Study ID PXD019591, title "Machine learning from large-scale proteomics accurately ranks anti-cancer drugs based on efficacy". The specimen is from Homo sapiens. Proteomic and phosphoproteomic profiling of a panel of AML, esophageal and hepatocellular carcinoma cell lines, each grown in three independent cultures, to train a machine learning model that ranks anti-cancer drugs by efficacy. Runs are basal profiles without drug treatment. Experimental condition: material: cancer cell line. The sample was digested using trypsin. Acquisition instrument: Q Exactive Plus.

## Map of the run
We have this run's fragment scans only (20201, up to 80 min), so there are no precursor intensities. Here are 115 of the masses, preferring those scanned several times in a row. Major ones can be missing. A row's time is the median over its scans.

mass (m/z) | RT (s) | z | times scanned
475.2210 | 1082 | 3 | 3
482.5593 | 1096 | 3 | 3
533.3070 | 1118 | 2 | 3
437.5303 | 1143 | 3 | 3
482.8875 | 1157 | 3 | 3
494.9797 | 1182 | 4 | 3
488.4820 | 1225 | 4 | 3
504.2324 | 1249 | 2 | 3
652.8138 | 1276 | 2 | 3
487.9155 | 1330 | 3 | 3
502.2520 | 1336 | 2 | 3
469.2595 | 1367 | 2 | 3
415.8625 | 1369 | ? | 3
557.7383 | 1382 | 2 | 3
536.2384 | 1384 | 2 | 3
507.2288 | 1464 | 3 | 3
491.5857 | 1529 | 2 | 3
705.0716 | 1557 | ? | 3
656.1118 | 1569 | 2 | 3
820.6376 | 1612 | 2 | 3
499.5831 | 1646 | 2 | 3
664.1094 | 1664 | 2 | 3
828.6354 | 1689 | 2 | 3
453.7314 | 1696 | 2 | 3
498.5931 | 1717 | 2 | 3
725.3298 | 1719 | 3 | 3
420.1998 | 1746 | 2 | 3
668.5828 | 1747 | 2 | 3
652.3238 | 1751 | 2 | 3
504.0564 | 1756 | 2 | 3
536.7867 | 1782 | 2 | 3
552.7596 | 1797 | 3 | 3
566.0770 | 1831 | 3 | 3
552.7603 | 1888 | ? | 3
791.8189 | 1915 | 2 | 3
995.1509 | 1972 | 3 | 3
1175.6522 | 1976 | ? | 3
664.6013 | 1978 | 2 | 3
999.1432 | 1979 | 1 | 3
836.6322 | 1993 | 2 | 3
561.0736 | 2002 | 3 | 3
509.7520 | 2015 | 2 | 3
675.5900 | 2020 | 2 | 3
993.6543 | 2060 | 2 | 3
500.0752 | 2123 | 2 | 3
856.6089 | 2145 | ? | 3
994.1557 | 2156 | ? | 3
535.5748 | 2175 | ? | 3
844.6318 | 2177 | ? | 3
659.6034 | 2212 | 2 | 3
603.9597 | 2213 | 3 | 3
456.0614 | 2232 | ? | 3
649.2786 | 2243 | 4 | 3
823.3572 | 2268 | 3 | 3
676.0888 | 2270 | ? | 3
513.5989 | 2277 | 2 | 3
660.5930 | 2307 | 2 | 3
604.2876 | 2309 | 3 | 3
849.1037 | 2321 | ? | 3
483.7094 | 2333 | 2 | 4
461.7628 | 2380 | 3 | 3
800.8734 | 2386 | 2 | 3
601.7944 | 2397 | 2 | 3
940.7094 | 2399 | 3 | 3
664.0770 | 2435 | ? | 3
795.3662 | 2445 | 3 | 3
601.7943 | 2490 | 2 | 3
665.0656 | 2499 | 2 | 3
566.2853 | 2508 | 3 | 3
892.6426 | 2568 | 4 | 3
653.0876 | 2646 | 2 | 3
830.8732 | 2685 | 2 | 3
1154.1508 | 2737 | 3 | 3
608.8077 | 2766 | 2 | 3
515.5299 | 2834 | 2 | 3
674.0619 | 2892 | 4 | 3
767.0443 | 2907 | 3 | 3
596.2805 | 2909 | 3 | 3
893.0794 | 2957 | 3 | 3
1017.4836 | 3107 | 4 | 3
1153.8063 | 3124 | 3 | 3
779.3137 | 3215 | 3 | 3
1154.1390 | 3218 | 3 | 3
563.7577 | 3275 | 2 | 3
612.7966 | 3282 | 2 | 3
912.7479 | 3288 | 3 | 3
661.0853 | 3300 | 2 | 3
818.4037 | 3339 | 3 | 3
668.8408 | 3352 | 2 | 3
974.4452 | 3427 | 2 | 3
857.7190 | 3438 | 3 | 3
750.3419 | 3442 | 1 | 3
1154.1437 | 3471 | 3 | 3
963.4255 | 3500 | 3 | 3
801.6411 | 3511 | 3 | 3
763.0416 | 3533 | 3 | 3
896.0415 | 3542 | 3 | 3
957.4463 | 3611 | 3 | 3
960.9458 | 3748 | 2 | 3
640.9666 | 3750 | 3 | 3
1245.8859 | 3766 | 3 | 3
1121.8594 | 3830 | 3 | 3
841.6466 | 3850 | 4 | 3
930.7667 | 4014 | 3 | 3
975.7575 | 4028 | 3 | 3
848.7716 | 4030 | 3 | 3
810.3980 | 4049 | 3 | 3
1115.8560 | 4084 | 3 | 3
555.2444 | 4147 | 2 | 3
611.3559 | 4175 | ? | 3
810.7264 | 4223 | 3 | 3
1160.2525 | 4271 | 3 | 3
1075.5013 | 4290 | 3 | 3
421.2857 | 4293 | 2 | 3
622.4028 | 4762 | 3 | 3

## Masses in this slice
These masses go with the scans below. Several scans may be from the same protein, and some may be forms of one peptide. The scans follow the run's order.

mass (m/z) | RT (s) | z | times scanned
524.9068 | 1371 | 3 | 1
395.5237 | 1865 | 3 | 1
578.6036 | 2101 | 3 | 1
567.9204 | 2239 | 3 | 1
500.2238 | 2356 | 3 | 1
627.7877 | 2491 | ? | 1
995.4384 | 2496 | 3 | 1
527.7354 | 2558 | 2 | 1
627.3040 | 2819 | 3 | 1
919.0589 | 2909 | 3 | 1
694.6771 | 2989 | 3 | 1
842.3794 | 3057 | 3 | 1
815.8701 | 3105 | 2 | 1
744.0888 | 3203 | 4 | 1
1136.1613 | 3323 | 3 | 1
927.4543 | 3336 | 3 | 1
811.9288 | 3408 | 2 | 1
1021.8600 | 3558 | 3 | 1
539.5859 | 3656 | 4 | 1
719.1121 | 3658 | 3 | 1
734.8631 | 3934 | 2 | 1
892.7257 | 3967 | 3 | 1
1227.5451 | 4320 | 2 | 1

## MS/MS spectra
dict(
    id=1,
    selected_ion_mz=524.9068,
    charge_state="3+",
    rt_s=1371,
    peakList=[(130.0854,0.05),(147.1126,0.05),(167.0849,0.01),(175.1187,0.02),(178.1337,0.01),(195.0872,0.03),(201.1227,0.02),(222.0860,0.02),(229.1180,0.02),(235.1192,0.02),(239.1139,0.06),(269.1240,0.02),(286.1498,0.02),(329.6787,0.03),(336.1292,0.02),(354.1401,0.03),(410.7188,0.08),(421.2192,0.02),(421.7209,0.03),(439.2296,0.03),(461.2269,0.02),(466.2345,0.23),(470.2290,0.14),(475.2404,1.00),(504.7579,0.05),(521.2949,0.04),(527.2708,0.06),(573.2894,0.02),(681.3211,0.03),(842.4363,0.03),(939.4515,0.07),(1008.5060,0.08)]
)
Sequence: IDTHPS[+79.9663]PSHSSTVK
Probability: 99%
From: THO complex subunit 2 (THOC2, Q8NI27)
What each peak is:
1008.51,y10-H3PO4
147.11,y1
130.09,y1-NH3
504.76,y10-H3PO4++
521.29,y5
842.44,y8
421.72,y8++
681.32,y13-H3PO4++
329.68,y6++
201.12,a2
229.12,b2
573.29,y11-H3PO4++

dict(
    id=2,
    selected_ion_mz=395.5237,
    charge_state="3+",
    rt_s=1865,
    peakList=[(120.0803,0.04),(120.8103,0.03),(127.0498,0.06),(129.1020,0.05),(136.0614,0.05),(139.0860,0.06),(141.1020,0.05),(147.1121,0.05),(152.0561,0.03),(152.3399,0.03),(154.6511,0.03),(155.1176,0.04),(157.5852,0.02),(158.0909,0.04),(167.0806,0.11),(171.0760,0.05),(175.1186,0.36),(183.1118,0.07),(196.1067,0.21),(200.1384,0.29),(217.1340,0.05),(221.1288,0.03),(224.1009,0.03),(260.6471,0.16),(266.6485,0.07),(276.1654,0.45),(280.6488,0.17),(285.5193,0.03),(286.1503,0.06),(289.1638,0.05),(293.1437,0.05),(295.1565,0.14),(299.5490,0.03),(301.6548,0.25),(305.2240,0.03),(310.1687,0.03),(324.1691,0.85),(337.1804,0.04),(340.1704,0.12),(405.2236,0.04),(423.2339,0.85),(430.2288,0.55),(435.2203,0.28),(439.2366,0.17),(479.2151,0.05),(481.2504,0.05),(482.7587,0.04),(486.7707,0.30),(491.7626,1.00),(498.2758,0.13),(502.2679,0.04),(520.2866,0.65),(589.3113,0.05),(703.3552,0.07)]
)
Sequence: NIRNS[+79.9663]PFTR
Probability: 99%
From: E3 ubiquitin-protein ligase RBBP6 (RBBP6, Q7Z6E9)
What each peak is:
423.23,y3
520.29,y4
430.23,y7-H3PO4++
276.17,y2
175.12,y1
486.77,y8-H3PO4++
200.14,a2
260.65,y4++
295.16,y5-H3PO4++
498.28,b4
703.36,y6-H3PO4
589.31,y5-H3PO4
479.22,y7++
481.25,b4-NH3
120.08,imm. F
158.09,y1-NH3
405.22,y3-H2O

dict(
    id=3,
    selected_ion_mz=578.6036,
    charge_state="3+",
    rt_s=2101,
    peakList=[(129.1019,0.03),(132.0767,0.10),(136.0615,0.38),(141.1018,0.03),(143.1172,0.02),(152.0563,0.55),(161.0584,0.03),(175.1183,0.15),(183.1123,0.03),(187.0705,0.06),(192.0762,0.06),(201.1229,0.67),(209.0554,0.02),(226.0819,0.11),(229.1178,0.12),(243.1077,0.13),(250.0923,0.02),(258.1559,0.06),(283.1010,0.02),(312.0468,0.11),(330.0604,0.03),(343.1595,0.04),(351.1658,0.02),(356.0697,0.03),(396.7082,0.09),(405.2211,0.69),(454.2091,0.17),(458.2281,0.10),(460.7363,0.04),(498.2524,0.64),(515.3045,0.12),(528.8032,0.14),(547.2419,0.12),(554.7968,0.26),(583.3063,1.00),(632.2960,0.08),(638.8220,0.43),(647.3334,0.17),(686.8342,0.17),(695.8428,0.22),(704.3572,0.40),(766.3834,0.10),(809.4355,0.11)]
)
Sequence: DLNQGIGEPQS[+79.9663]PSRR
Probability: 99%
From: EF-hand domain-containing protein D2 (EFHD2, Q96C19)
What each peak is:
583.31,y11-H3PO4++
405.22,y7-H3PO4++
201.12,a2
498.25,y9-H3PO4++
704.36,y13-H3PO4++
554.80,y10-H3PO4++
647.33,y12-H3PO4++
454.21,y7++
175.12,y1
243.11,int. NQ
547.24,y9++
229.12,b2
515.30,y4
809.44,y7-H3PO4
632.30,y11++
258.16,y4++
187.07,int. GE
343.16,b3

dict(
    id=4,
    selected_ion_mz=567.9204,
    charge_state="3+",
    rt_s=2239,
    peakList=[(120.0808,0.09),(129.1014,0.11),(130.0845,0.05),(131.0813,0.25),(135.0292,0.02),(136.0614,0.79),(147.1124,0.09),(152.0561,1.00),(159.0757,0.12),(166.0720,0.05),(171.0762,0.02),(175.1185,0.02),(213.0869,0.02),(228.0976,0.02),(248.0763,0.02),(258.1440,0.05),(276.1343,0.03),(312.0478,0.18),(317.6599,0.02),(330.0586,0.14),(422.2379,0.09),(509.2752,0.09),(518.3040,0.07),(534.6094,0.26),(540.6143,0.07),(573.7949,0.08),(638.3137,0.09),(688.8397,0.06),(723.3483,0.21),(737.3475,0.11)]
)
Sequence: SAS[+79.9663]TEELRNPDFQK
Probability: 95%
From: KN motif and ankyrin repeat domain-containing protein 1 (KANK1, Q14678)
What each peak is:
131.08,a2
723.35,y12-H3PO4++
159.08,b2
129.10,y1-H2O
120.08,imm. F
147.11,y1
509.28,y8++
638.31,y10++
422.24,y3
573.79,y9++
688.84,y11++
258.14,y2-NH3
130.08,y1-NH3
317.66,y5++
228.10,b3-H3PO4

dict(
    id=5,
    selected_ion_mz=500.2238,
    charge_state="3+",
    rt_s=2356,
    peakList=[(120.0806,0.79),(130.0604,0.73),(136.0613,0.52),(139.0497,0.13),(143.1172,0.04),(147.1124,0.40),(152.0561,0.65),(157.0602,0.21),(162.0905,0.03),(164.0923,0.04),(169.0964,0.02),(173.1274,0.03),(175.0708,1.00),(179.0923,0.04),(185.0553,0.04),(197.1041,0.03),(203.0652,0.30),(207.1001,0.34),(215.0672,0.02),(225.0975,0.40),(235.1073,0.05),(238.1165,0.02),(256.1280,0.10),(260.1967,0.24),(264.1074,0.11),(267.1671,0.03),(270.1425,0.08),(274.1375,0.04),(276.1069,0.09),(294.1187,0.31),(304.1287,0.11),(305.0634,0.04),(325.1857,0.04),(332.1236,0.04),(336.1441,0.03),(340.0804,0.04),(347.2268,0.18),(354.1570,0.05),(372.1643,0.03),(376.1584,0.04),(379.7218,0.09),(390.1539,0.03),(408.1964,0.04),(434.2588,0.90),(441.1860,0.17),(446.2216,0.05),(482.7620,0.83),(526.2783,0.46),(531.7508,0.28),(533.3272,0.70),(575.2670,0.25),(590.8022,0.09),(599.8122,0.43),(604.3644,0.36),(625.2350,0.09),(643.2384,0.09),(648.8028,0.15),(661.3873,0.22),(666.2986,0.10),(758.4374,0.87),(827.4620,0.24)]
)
Sequence: DSFSHS[+79.9663]PGAVSSLK
Probability: 99%
From: WD repeat and coiled-coil-containing protein (WDCP, Q9H6R7)
What each peak is:
175.07,a2
434.26,y4
758.44,y8
482.76,y10-H3PO4++
120.08,imm. F
533.33,y5
526.28,y11-H3PO4++
599.81,y12-H3PO4++
147.11,y1
225.10,int. SH
604.36,y6
203.07,b2
531.75,y10++
575.27,y11++
827.46,y9-H3PO4
260.20,y2
661.39,y7
347.23,y3
648.80,y12++
256.13,int. VSS-H2O
643.24,b6-H3PO4
379.72,y8++
235.11,int. SF
354.16,int. FSH-H2O
305.06,int. HS[+79.9663]
332.12,b3-H2O
274.14,int. VSS
185.06,b2-H2O
325.19,int. PGAV
372.16,int. FSH
197.10,int. SH-CO
267.17,y5++

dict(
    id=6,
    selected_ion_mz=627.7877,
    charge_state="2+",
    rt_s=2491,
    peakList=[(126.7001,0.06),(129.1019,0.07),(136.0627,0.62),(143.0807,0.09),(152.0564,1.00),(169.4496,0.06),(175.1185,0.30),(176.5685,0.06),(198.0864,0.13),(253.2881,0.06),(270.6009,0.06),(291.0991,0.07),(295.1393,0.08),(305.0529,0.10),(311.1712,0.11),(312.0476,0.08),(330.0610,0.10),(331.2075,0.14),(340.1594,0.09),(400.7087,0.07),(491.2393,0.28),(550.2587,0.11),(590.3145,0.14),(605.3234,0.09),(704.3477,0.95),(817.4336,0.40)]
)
Sequence: AAS[+79.9663]QINVC[+57.0215]GVR
Probability: 99%
From: KN motif and ankyrin repeat domain-containing protein 1 (KANK1, Q14678)
What each peak is:
704.35,y6
817.43,y7
175.12,y1
491.24,y4
331.21,y3
590.31,y5
143.08,b2
340.16,b4-H3PO4
400.71,y7-NH3++

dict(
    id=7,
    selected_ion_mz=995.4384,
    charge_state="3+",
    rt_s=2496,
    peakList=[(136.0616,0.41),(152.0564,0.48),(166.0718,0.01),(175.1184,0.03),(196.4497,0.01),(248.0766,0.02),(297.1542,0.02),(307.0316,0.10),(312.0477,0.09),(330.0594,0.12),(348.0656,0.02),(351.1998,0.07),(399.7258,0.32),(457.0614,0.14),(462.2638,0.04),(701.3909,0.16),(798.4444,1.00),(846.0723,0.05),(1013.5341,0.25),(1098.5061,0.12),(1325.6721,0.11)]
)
Sequence: TKDQPDGSSLS[+79.9663]PAQS[+79.9663]PSQSQPPAASSLR
Probability: 45%
Alternative assignments: T[+79.9663]KDQPDGSSLSPAQS[+79.9663]PSQSQPPAASSLR 15%; TKDQPDGSS[+79.9663]LSPAQS[+79.9663]PSQSQPPAASSLR 10%; TKDQPDGS[+79.9663]SLSPAQS[+79.9663]PSQSQPPAASSLR 10%; something unlisted 20%
From: Myosin phosphatase Rho-interacting protein (MPRIP, Q6WCQ1)
What each peak is, assuming the first:
798.44,y8
399.73,y8++
1013.53,y10
701.39,y7
1098.51,b11-H3PO4
1325.67,y13
351.20,y7++
462.26,y4
175.12,y1
297.15,int. PAQ

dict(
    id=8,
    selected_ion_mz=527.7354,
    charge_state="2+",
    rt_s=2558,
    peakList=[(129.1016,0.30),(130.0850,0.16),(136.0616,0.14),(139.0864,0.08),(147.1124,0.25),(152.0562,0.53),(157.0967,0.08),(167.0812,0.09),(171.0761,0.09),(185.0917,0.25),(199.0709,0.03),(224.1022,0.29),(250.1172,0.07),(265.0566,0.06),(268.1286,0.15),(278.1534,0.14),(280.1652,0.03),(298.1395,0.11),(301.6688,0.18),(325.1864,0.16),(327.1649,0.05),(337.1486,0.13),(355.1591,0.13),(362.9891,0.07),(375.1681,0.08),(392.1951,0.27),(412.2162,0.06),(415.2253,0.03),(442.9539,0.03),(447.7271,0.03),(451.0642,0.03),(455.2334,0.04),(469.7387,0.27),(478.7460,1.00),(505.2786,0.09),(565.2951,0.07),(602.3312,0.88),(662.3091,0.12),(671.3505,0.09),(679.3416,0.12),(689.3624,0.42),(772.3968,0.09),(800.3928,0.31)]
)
Sequence: S[+79.9663]PTSPLNMK
Probability: 95%
From: SWI/SNF-related matrix-associated actin-dependent regulator of chromatin subfamily A member 1 (SMARCA1, P28370)
What each peak is:
478.75,prec-H3PO4++
602.33,y5
689.36,y6
129.10,y1-H2O
392.20,y3
185.09,int. SP
147.11,y1
301.67,y5++
130.09,y1-NH3
325.19,int. PLN
268.13,b3-H3PO4
278.15,y2
355.16,b4-H3PO4
679.34,b7-H3PO4
505.28,y4
671.35,y6-H2O
167.08,b2-H3PO4
772.40,y7-H2O
157.10,int. SP-CO
375.17,y3-NH3
565.30,b6-H3PO4
412.22,int. SPLN
265.06,b2

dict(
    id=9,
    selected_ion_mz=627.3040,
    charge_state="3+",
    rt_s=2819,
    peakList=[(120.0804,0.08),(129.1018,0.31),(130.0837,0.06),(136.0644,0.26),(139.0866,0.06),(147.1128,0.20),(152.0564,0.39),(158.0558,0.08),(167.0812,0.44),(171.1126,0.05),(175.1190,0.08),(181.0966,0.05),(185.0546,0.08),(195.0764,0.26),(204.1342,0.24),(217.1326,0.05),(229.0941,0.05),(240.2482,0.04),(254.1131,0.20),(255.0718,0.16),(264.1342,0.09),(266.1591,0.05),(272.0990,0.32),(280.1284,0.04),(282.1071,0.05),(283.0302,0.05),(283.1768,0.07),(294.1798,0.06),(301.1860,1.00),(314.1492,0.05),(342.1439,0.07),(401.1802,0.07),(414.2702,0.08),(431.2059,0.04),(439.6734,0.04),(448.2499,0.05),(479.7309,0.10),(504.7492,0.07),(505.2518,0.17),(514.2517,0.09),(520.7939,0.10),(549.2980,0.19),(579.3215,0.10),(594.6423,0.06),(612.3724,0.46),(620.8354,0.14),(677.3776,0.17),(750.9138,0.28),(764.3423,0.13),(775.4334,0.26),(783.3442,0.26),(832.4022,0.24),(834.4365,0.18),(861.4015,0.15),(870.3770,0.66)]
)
Sequence: DS[+79.9663]PFLAEHKYPTLPGK
Probability: 99%
From: Liprin-beta-2 (PPFIBP2, Q8ND30)
What each peak is:
301.19,y3
612.37,y6
129.10,y1-H2O
750.91,y13++
775.43,y7
204.13,y2
147.11,y1
677.38,y12++
620.84,y11++
520.79,y9++
185.05,b2-H3PO4
120.08,imm. F
414.27,y4
283.18,y3-H2O
594.64,prec-H3PO4+++
130.08,y1-NH3
282.11,b3-H3PO4
283.03,b2

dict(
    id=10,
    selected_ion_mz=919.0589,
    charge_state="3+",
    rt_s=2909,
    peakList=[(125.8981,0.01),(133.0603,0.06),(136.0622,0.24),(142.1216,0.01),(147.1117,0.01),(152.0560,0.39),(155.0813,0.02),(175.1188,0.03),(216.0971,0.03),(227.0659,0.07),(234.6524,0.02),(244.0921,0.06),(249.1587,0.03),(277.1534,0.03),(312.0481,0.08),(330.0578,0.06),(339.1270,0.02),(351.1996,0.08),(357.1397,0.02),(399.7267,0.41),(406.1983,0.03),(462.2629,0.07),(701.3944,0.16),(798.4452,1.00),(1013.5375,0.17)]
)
Sequence: DQPDGSSLS[+79.9663]PAQS[+79.9663]PSQSQPPAASSLR
Probability: 25%
Alternative assignments: DQPDGSS[+79.9663]LSPAQS[+79.9663]PSQSQPPAASSLR 10%; DQPDGS[+79.9663]SLSPAQS[+79.9663]PSQSQPPAASSLR 5%; DQPDGSSLS[+79.9663]PAQSPS[+79.9663]QSQPPAASSLR 5%; something unlisted 55%
From: Myosin phosphatase Rho-interacting protein (MPRIP, Q6WCQ1), if the peptide is right
What each peak is, assuming the first:
798.45,y8
399.73,y8++
1013.54,y10
701.39,y7
351.20,y7++
227.07,b2-NH3
462.26,y4
244.09,b2
216.10,a2
175.12,y1
357.14,int. PDGS

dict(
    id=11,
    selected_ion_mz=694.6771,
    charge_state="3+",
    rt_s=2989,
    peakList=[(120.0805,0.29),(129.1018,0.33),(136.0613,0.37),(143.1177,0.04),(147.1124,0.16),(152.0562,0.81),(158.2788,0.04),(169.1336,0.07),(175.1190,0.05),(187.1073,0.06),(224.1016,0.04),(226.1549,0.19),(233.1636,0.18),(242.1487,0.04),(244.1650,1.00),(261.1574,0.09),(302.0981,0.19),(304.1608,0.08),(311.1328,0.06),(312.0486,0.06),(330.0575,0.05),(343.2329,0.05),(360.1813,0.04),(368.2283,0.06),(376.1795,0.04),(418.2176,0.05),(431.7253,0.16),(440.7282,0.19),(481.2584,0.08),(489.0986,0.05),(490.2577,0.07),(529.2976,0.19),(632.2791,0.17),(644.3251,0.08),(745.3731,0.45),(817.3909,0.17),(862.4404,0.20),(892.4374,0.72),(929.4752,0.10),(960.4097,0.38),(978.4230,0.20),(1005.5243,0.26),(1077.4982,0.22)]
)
Sequence: KVAS[+79.9663]PSPSGSVLFTDEGVPK
Probability: 60%
Alternative assignments: KVASPS[+79.9663]PSGSVLFTDEGVPK 35%
From: Isoform 2 of NADH dehydrogenase [ubiquinone] flavoprotein 3, mitochondrial (NDUFV3, P56181-2)
What each peak is, assuming the first:
244.17,y2
892.44,y8
745.37,y7
960.41,b10-H2O
129.10,y1-H2O
120.08,imm. F
1005.52,y9
1077.50,b11
978.42,b10
440.73,b10-H3PO4++
529.30,y5
302.10,int. DEG
226.15,y2-H2O
233.16,int. LF-CO
632.28,b6-H2O
147.11,y1
261.16,int. LF
644.33,y6
490.26,b11-H3PO4++
187.11,int. SV
368.23,b4-H3PO4
343.23,y3

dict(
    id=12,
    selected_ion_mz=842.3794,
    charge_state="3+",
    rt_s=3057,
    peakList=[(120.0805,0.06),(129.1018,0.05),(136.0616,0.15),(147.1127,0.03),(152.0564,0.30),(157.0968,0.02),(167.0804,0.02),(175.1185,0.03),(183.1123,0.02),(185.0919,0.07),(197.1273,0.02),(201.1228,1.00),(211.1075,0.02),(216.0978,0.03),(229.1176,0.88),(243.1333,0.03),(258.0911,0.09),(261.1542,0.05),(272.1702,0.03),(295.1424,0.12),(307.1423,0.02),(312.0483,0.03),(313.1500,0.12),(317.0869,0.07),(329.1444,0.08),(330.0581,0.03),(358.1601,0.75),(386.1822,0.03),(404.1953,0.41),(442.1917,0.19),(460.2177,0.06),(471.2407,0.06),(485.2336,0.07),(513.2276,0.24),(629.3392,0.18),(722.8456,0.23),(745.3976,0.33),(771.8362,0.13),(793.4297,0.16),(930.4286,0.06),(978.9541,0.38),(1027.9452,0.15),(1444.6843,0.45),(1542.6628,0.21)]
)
Sequence: DLELPSQEAPSFQGTES[+79.9663]PKPC[+57.0215]K
Probability: 75%
Alternative assignments: DLELPSQEAPSFQGT[+79.9663]ESPKPC[+57.0215]K 10%; something unlisted 15%
From: Inactive rhomboid protein 2 (RHBDF2, Q6PJF5)
What each peak is, assuming the first:
201.12,a2
229.12,b2
358.16,b3
1444.68,y13-H3PO4
404.20,y3
978.95,y18-H3PO4++
513.23,int. PSQEA
722.85,y13-H3PO4++
1542.66,y13
442.19,int. PSQE
629.34,y5
1027.95,y18++
771.84,y13++
313.15,int. PSQ
258.09,int. PC[+57.0215]
329.14,int. QEA
185.09,int. PS
460.22,int. PSFQ
930.43,y17-H3PO4++
120.08,imm. F
471.24,b4
129.10,y1-H2O
243.13,int. LE
147.11,y1
386.18,y3-H2O
216.10,int. SQ
307.14,y2
167.08,int. PS-H2O
211.11,b2-H2O
157.10,int. PS-CO

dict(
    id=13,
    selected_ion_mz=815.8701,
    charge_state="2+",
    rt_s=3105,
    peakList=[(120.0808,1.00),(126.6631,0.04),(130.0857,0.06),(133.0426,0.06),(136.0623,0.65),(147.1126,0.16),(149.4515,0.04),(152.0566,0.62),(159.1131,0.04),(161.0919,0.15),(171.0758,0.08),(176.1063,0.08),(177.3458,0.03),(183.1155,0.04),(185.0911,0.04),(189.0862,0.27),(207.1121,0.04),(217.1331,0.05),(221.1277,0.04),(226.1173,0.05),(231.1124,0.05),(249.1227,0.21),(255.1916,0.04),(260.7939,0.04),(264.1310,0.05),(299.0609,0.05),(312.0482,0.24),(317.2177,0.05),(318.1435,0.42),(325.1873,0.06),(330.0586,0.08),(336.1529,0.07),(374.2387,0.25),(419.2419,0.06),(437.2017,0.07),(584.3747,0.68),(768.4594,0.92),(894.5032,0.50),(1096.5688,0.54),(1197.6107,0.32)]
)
Sequence: TSFTSDGS[+79.9663]PSPLGGIK
Probability: 99%
From: 5'-3' exoribonuclease 2 (XRN2, Q9H0D6)
What each peak is:
120.08,imm. F
768.46,y8
584.37,y6
1096.57,y12-H3PO4
894.50,y10-H3PO4
318.14,b3-H2O
1197.61,y13-H3PO4
189.09,b2
374.24,y4
249.12,int. FT
147.11,y1
161.09,a2
171.08,b2-H2O
437.20,b4
336.15,b3
419.24,y9-H3PO4++
130.09,y1-NH3
325.19,int. PLGG
317.22,y3
231.11,int. FT-H2O
221.13,int. FT-CO
185.09,int. PS

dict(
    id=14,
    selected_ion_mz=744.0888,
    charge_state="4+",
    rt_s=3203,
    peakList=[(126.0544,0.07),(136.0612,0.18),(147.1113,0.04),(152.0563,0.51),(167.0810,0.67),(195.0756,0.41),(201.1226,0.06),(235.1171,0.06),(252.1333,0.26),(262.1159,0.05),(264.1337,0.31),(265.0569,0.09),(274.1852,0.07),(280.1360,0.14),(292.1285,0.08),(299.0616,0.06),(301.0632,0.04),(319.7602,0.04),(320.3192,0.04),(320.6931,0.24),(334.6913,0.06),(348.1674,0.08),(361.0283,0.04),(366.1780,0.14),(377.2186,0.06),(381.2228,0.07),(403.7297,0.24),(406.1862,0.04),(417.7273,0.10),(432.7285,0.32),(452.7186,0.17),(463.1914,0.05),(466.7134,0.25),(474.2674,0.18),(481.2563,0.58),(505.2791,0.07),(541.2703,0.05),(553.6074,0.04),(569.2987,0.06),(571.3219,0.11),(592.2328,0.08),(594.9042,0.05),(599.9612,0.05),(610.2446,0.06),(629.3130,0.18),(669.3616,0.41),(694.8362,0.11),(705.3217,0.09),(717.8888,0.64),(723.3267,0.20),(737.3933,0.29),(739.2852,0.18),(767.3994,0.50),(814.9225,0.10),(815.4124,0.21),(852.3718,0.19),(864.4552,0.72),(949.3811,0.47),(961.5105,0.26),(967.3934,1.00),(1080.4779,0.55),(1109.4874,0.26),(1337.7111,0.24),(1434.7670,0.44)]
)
Sequence: EVHDELEDLPS[+79.9663]PPPPLS[+79.9663]PPPTTSPHK
Probability: 99%
From: Gephyrin (GPHN, Q9NQX3)
What each peak is:
967.39,b8
864.46,y8
717.89,y14-H3PO4++
481.26,y9++
1080.48,b9
767.40,y7
949.38,b8-H2O
1434.77,y14-H3PO4
669.36,y13-H3PO4++
432.73,y8++
961.51,y9
1337.71,y13-H3PO4
815.41,y15++
723.33,b6
852.37,b7
366.18,b3
705.32,b6-H2O
265.06,int. PS[+79.9663]
592.23,b5-H2O
348.17,b3-H2O
381.22,y3
235.12,int. PH
201.12,a2
569.30,y5
610.24,b5
463.19,b4-H2O
147.11,y1

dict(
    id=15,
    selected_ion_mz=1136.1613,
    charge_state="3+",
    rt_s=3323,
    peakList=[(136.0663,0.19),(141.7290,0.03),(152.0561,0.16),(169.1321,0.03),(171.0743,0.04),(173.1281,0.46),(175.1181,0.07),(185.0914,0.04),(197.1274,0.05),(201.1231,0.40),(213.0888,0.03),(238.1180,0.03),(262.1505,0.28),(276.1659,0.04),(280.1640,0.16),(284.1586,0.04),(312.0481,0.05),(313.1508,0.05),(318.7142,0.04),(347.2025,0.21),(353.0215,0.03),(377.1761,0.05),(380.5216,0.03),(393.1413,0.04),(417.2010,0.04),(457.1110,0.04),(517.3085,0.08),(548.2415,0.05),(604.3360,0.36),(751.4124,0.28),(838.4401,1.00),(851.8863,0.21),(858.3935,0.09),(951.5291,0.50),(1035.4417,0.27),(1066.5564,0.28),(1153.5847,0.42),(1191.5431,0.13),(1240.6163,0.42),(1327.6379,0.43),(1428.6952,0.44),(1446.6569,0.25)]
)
Sequence: SLTDPS[+79.9663]QESHTEAISDAETSSSDISFSGIATR
Probability: 30%
Alternative assignments: SLTDPSQESHTEAIS[+79.9663]DAETSSSDISFSGIATR 30%; SLTDPSQES[+79.9663]HTEAISDAETSSSDISFSGIATR 25%; SLTDPSQESHT[+79.9663]EAISDAETSSSDISFSGIATR 15%
From: Deoxynucleotidyltransferase terminal-interacting protein 2 (DNTTIP2, Q5QJE6)
What each peak is, assuming the first:
838.44,y8
951.53,y9
173.13,a2
1428.70,y14
1327.64,y13
1153.58,y11
1240.62,y12
201.12,b2
604.34,y6
1066.56,y10
751.41,y7
1446.66,y28-H3PO4++
347.20,y3
1191.54,y23++
517.31,y5
175.12,y1
276.17,y2
417.20,b4
185.09,int. DP-CO
284.16,b3-H2O
213.09,int. DP

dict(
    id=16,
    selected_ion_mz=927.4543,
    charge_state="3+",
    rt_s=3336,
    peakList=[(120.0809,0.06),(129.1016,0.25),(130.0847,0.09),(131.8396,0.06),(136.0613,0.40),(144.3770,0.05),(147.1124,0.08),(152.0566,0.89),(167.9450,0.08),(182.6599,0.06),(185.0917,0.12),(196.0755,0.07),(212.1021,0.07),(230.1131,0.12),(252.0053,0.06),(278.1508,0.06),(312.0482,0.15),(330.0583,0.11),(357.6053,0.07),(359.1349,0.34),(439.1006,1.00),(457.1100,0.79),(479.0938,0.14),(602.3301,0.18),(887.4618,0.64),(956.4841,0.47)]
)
Against scan 8, this peptide measures about 1725.88 Da heavier. The peaks in common include scan 8's y1, y2 and y5.
Sequence: QTELFAHFIQPSAQKS[+79.9663]PTSPLNMK
Probability: 85%
Alternative assignments: something unlisted 15%
From: SWI/SNF-related matrix-associated actin-dependent regulator of chromatin subfamily A member 1 (SMARCA1, P28370)
What each peak is:
887.46,y8
956.48,y9-H3PO4
129.10,y1-H2O
602.33,y5
230.11,b2
130.08,y1-NH3
147.11,y1
212.10,b2-H2O
278.15,y2
120.08,imm. F

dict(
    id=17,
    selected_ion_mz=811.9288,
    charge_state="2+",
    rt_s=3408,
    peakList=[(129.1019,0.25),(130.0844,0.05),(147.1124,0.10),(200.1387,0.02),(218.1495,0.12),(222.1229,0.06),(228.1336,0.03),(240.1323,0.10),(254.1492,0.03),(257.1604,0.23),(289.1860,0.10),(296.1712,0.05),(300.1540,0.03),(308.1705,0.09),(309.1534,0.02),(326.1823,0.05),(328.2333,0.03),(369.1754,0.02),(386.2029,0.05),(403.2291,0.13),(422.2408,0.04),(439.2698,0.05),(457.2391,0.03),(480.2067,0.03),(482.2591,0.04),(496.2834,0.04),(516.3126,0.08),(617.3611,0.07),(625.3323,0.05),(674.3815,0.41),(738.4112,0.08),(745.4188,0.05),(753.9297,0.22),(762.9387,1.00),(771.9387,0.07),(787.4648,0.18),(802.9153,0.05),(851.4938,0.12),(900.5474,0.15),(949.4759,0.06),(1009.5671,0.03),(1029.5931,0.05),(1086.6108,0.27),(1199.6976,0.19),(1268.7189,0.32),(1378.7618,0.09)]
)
Sequence: KQS[+79.9663]LGELIGTLNAAK
Probability: 99%
From: Triosephosphate isomerase (TPI1, P60174)
What each peak is:
762.94,prec-H3PO4++
674.38,y7
1268.72,y13-H3PO4
1086.61,y11
129.10,y1-H2O
257.16,b2
1199.70,y12
787.46,y8
900.55,y9
403.23,y4
218.15,y2
851.49,b8-H3PO4
147.11,y1
240.13,b2-NH3
289.19,y3
1378.76,b14-H3PO4
516.31,y5
738.41,b7-H3PO4
617.36,y6
949.48,b8
386.20,y4-NH3
130.08,y1-NH3
625.33,b6-H3PO4
326.18,b3-H3PO4
802.92,prec-H2O++
1029.59,y10
439.27,b4-H3PO4
496.28,b5-H3PO4
1009.57,b10-H3PO4
300.15,int. LGE
228.13,int. LN
200.14,y2-H2O

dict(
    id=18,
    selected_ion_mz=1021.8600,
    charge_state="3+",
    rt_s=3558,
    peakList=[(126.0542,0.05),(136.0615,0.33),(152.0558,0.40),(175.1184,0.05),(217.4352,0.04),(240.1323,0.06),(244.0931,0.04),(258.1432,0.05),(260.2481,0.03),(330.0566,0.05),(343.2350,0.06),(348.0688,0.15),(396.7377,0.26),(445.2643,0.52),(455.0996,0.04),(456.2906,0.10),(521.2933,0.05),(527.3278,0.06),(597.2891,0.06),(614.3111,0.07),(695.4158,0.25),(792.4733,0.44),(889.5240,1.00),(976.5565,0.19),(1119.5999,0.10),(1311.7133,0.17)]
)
Sequence: LSGINEIPRPFSPPVTS[+79.9663]NTSPPPAAPLAR
Probability: 40%
Alternative assignments: LSGINEIPRPFSPPVT[+79.9663]SNTSPPPAAPLAR 20%; LSGINEIPRPFS[+79.9663]PPVTSNTSPPPAAPLAR 15%; LSGINEIPRPFSPPVTSNT[+79.9663]SPPPAAPLAR 10%; something unlisted 15%
From: F-BAR domain only protein 2 (FCHO2, Q0JRZ9)
What each peak is, assuming the first:
889.52,y9
445.26,y9++
792.47,y8
396.74,y8++
695.42,y7
976.56,y10
456.29,y4
614.31,b6
597.29,b6-NH3
527.33,y5
240.13,b3-H2O
175.12,y1
258.14,b3
244.09,int. NE

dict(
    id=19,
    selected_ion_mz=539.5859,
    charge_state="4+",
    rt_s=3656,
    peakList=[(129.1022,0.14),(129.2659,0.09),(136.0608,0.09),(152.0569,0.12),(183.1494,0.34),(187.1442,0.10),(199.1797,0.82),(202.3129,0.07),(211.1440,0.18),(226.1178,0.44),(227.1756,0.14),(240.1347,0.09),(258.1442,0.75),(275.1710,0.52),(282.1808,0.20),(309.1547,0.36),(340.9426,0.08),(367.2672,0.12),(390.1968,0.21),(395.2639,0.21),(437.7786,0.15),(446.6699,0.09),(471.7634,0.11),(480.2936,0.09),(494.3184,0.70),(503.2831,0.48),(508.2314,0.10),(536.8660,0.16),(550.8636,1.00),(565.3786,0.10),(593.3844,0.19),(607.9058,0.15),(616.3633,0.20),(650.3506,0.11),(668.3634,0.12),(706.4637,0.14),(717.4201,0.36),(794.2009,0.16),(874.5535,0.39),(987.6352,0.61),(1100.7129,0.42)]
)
Sequence: LLKTHLPLALLPQTLLDQK
Probability: 95%
From: Sulfotransferase 1A1 (SULT1A1, P50225) (or a close relative)
What each peak is:
550.86,b10++
199.18,a2
258.14,y2-NH3
494.32,b9++
987.64,b9
275.17,y2
503.28,y4
226.12,int. PQ
1100.71,b10
874.55,b16-H2O++
717.42,y6
183.15,int. LP-CO
390.20,y3
395.26,int. LPLA
616.36,y5
282.18,int. PLA
593.38,b5
211.14,int. LP
706.46,b6
129.10,y1-H2O
227.18,b2
668.36,int. PQTLLD
471.76,y8++
565.38,a5
480.29,int. LKTH

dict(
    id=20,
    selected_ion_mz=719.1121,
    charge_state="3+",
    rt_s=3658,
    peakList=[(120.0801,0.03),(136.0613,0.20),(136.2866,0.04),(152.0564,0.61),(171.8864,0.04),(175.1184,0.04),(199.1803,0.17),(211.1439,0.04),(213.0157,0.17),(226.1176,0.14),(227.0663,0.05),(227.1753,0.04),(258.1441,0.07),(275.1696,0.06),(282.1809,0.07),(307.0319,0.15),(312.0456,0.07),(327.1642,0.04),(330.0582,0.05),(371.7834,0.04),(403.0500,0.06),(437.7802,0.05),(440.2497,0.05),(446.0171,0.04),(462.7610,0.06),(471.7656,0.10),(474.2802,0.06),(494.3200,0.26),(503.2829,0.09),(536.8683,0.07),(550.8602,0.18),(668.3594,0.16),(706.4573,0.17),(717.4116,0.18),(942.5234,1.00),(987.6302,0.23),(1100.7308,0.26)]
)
The same neutral mass as scan 19, in a different charge state and at about the same time. Shared peaks include scan 19's b9, b9++, b10, b10++, y2, y4, y6 and y8++.
Sequence: LLKTHLPLALLPQTLLDQK
Probability: 90%
From: Sulfotransferase 1A1 (SULT1A1, P50225) (or a close relative)
What each peak is:
942.52,y8
494.32,b9++
1100.73,b10
987.63,b9
717.41,y6
550.86,b10++
199.18,a2
706.46,b6
668.36,int. PQTLLD
226.12,int. PQ
471.77,y8++
503.28,y4
258.14,y2-NH3
282.18,int. PLA
462.76,y8-H2O++
275.17,y2
440.25,int. LPQT
227.18,b2
327.16,int. PQT
211.14,int. LP

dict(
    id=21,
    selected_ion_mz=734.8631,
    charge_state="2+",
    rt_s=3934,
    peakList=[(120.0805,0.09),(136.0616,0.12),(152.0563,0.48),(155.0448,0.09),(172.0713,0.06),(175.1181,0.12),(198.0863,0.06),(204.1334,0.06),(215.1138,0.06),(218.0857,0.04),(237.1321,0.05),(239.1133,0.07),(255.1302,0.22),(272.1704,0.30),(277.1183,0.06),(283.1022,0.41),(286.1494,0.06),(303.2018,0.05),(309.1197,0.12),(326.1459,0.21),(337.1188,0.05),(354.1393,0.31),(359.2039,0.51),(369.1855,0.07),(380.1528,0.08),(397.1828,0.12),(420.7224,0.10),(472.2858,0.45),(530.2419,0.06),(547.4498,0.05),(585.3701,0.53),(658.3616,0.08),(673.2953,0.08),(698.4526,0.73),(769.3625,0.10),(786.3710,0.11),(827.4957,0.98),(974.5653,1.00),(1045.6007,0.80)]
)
Sequence: AS[+79.9663]GQAFELILSPR
Probability: 99%
From: Stathmin (STMN1, P16949)
What each peak is:
974.57,y8
827.50,y7
1045.60,y9
698.45,y6
585.37,y5
359.20,y3
472.29,y4
272.17,y2
326.15,b4-H3PO4
397.18,b5-H3PO4
175.12,y1
786.37,b8-H3PO4
120.08,imm. F
673.30,b7-H3PO4
198.09,b3-H3PO4
277.12,int. FE

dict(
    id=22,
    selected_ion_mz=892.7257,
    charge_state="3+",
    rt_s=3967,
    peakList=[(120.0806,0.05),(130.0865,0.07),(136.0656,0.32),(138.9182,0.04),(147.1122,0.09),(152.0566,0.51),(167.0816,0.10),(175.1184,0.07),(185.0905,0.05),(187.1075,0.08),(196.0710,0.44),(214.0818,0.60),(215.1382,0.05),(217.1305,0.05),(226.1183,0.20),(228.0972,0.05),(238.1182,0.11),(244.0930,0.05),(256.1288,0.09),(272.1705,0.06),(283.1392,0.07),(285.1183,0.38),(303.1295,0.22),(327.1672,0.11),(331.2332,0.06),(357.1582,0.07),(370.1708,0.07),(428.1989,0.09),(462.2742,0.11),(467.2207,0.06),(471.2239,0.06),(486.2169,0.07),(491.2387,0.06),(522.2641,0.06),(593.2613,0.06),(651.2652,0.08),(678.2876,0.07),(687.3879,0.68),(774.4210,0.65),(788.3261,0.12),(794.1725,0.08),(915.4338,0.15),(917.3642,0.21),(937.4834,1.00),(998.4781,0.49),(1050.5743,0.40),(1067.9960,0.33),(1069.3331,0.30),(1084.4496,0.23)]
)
Sequence: LENEGS[+79.9663]DEDIETDVLYSPQMALK
Probability: 85%
Alternative assignments: something unlisted 15%
From: Protein O-GlcNAcase (OGA, O60502)
What each peak is:
937.48,y8
687.39,y6
774.42,y7
1050.57,y9
1069.33,b9
1084.45,b10-H3PO4
462.27,y4
428.20,int. PQMA
147.11,y1
130.09,y1-NH3
357.16,int. PQM
486.22,b4
331.23,y3
215.14,a2

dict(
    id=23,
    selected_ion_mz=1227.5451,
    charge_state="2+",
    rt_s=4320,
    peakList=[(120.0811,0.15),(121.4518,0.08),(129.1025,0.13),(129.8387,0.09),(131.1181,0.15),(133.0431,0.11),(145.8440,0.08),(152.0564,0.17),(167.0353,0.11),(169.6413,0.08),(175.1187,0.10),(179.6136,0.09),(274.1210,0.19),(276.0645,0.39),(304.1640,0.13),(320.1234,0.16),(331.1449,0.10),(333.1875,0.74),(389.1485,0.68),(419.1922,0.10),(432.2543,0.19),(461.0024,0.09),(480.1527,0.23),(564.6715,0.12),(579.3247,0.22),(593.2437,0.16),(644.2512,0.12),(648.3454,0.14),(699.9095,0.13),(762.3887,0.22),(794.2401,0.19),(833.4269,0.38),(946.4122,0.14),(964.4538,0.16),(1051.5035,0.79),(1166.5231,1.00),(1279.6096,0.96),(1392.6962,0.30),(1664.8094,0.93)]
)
Sequence: LC[+57.0215]DFGVSGQLIDSMANS[+79.9663]FVGTR
Probability: 99%
From: Dual specificity mitogen-activated protein kinase kinase 2 (MAP2K2, P36507) (or a close relative)
What each peak is:
1166.52,y11-H3PO4
1279.61,y12-H3PO4
1664.81,y16-H3PO4
1051.50,y10-H3PO4
333.19,y3
389.15,b3
276.06,int. C[+57.0215]D
833.43,y8-H3PO4
1392.70,y13-H3PO4
480.15,int. C[+57.0215]DFG
579.32,y5
762.39,y7-H3PO4
432.25,y4
274.12,b2
593.24,b5
320.12,int. DFG
120.08,imm. F
946.41,b9-H2O
648.35,y6-H3PO4
304.16,int. FGV
133.04,imm. C(cam)
175.12,y1
419.19,int. DFGV

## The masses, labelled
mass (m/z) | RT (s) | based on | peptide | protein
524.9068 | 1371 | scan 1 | IDTHPS[+79.9663]PSHSSTVK | THOC2
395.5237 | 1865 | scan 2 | NIRNS[+79.9663]PFTR | RBBP6
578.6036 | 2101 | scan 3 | DLNQGIGEPQS[+79.9663]PSRR | EFHD2
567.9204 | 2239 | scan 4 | SAS[+79.9663]TEELRNPDFQK | KANK1
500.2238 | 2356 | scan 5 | DSFSHS[+79.9663]PGAVSSLK | WDCP
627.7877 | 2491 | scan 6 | AAS[+79.9663]QINVC[+57.0215]GVR | KANK1
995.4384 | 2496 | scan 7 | TKDQPDGSSLS[+79.9663]PAQS[+79.9663]PSQSQPPAASSLR (site uncertain) | MPRIP
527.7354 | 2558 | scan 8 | S[+79.9663]PTSPLNMK | SMARCA1
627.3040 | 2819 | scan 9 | DS[+79.9663]PFLAEHKYPTLPGK | PPFIBP2
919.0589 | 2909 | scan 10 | DQPDGSSLS[+79.9663]PAQS[+79.9663]PSQSQPPAASSLR (only a guess) | MPRIP, if the peptide is right
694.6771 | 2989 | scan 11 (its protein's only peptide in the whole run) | KVAS[+79.9663]PSPSGSVLFTDEGVPK (site uncertain) | NDUFV3 (rests on one peptide)
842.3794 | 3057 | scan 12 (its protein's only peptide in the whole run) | DLELPSQEAPSFQGTES[+79.9663]PKPC[+57.0215]K (site uncertain) | RHBDF2 (rests on one peptide)
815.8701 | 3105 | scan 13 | TSFTSDGS[+79.9663]PSPLGGIK | XRN2
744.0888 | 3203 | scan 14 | EVHDELEDLPS[+79.9663]PPPPLS[+79.9663]PPPTTSPHK | GPHN
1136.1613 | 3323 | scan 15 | SLTDPS[+79.9663]QESHTEAISDAETSSSDISFSGIATR (site uncertain) | DNTTIP2
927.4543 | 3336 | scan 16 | QTELFAHFIQPSAQKS[+79.9663]PTSPLNMK | SMARCA1
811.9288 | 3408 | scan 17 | KQS[+79.9663]LGELIGTLNAAK | TPI1
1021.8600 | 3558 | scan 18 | LSGINEIPRPFSPPVTS[+79.9663]NTSPPPAAPLAR (site uncertain) | FCHO2
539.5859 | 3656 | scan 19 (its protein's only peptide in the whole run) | LLKTHLPLALLPQTLLDQK | SULT1A1 (or a close relative) (rests on one peptide)
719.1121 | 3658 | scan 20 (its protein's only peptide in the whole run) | LLKTHLPLALLPQTLLDQK | SULT1A1 (or a close relative) (rests on one peptide)
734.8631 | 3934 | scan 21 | AS[+79.9663]GQAFELILSPR | STMN1
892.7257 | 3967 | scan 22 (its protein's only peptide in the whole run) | LENEGS[+79.9663]DEDIETDVLYSPQMALK | OGA (rests on one peptide)
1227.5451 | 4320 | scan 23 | LC[+57.0215]DFGVSGQLIDSMANS[+79.9663]FVGTR | MAP2K2 (or a close relative)

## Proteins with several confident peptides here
- Scans 4 and 6: 2 peptides of KN motif and ankyrin repeat domain-containing protein 1 (KANK1, Q14678). These scans cover residues 310-320 and 879-892 of its 1352 residues.
- Scans 8 and 16: 2 peptides of SWI/SNF-related matrix-associated actin-dependent regulator of chromatin subfamily A member 1 (SMARCA1, P28370). These scans cover residues 101-124 of its 1042 residues.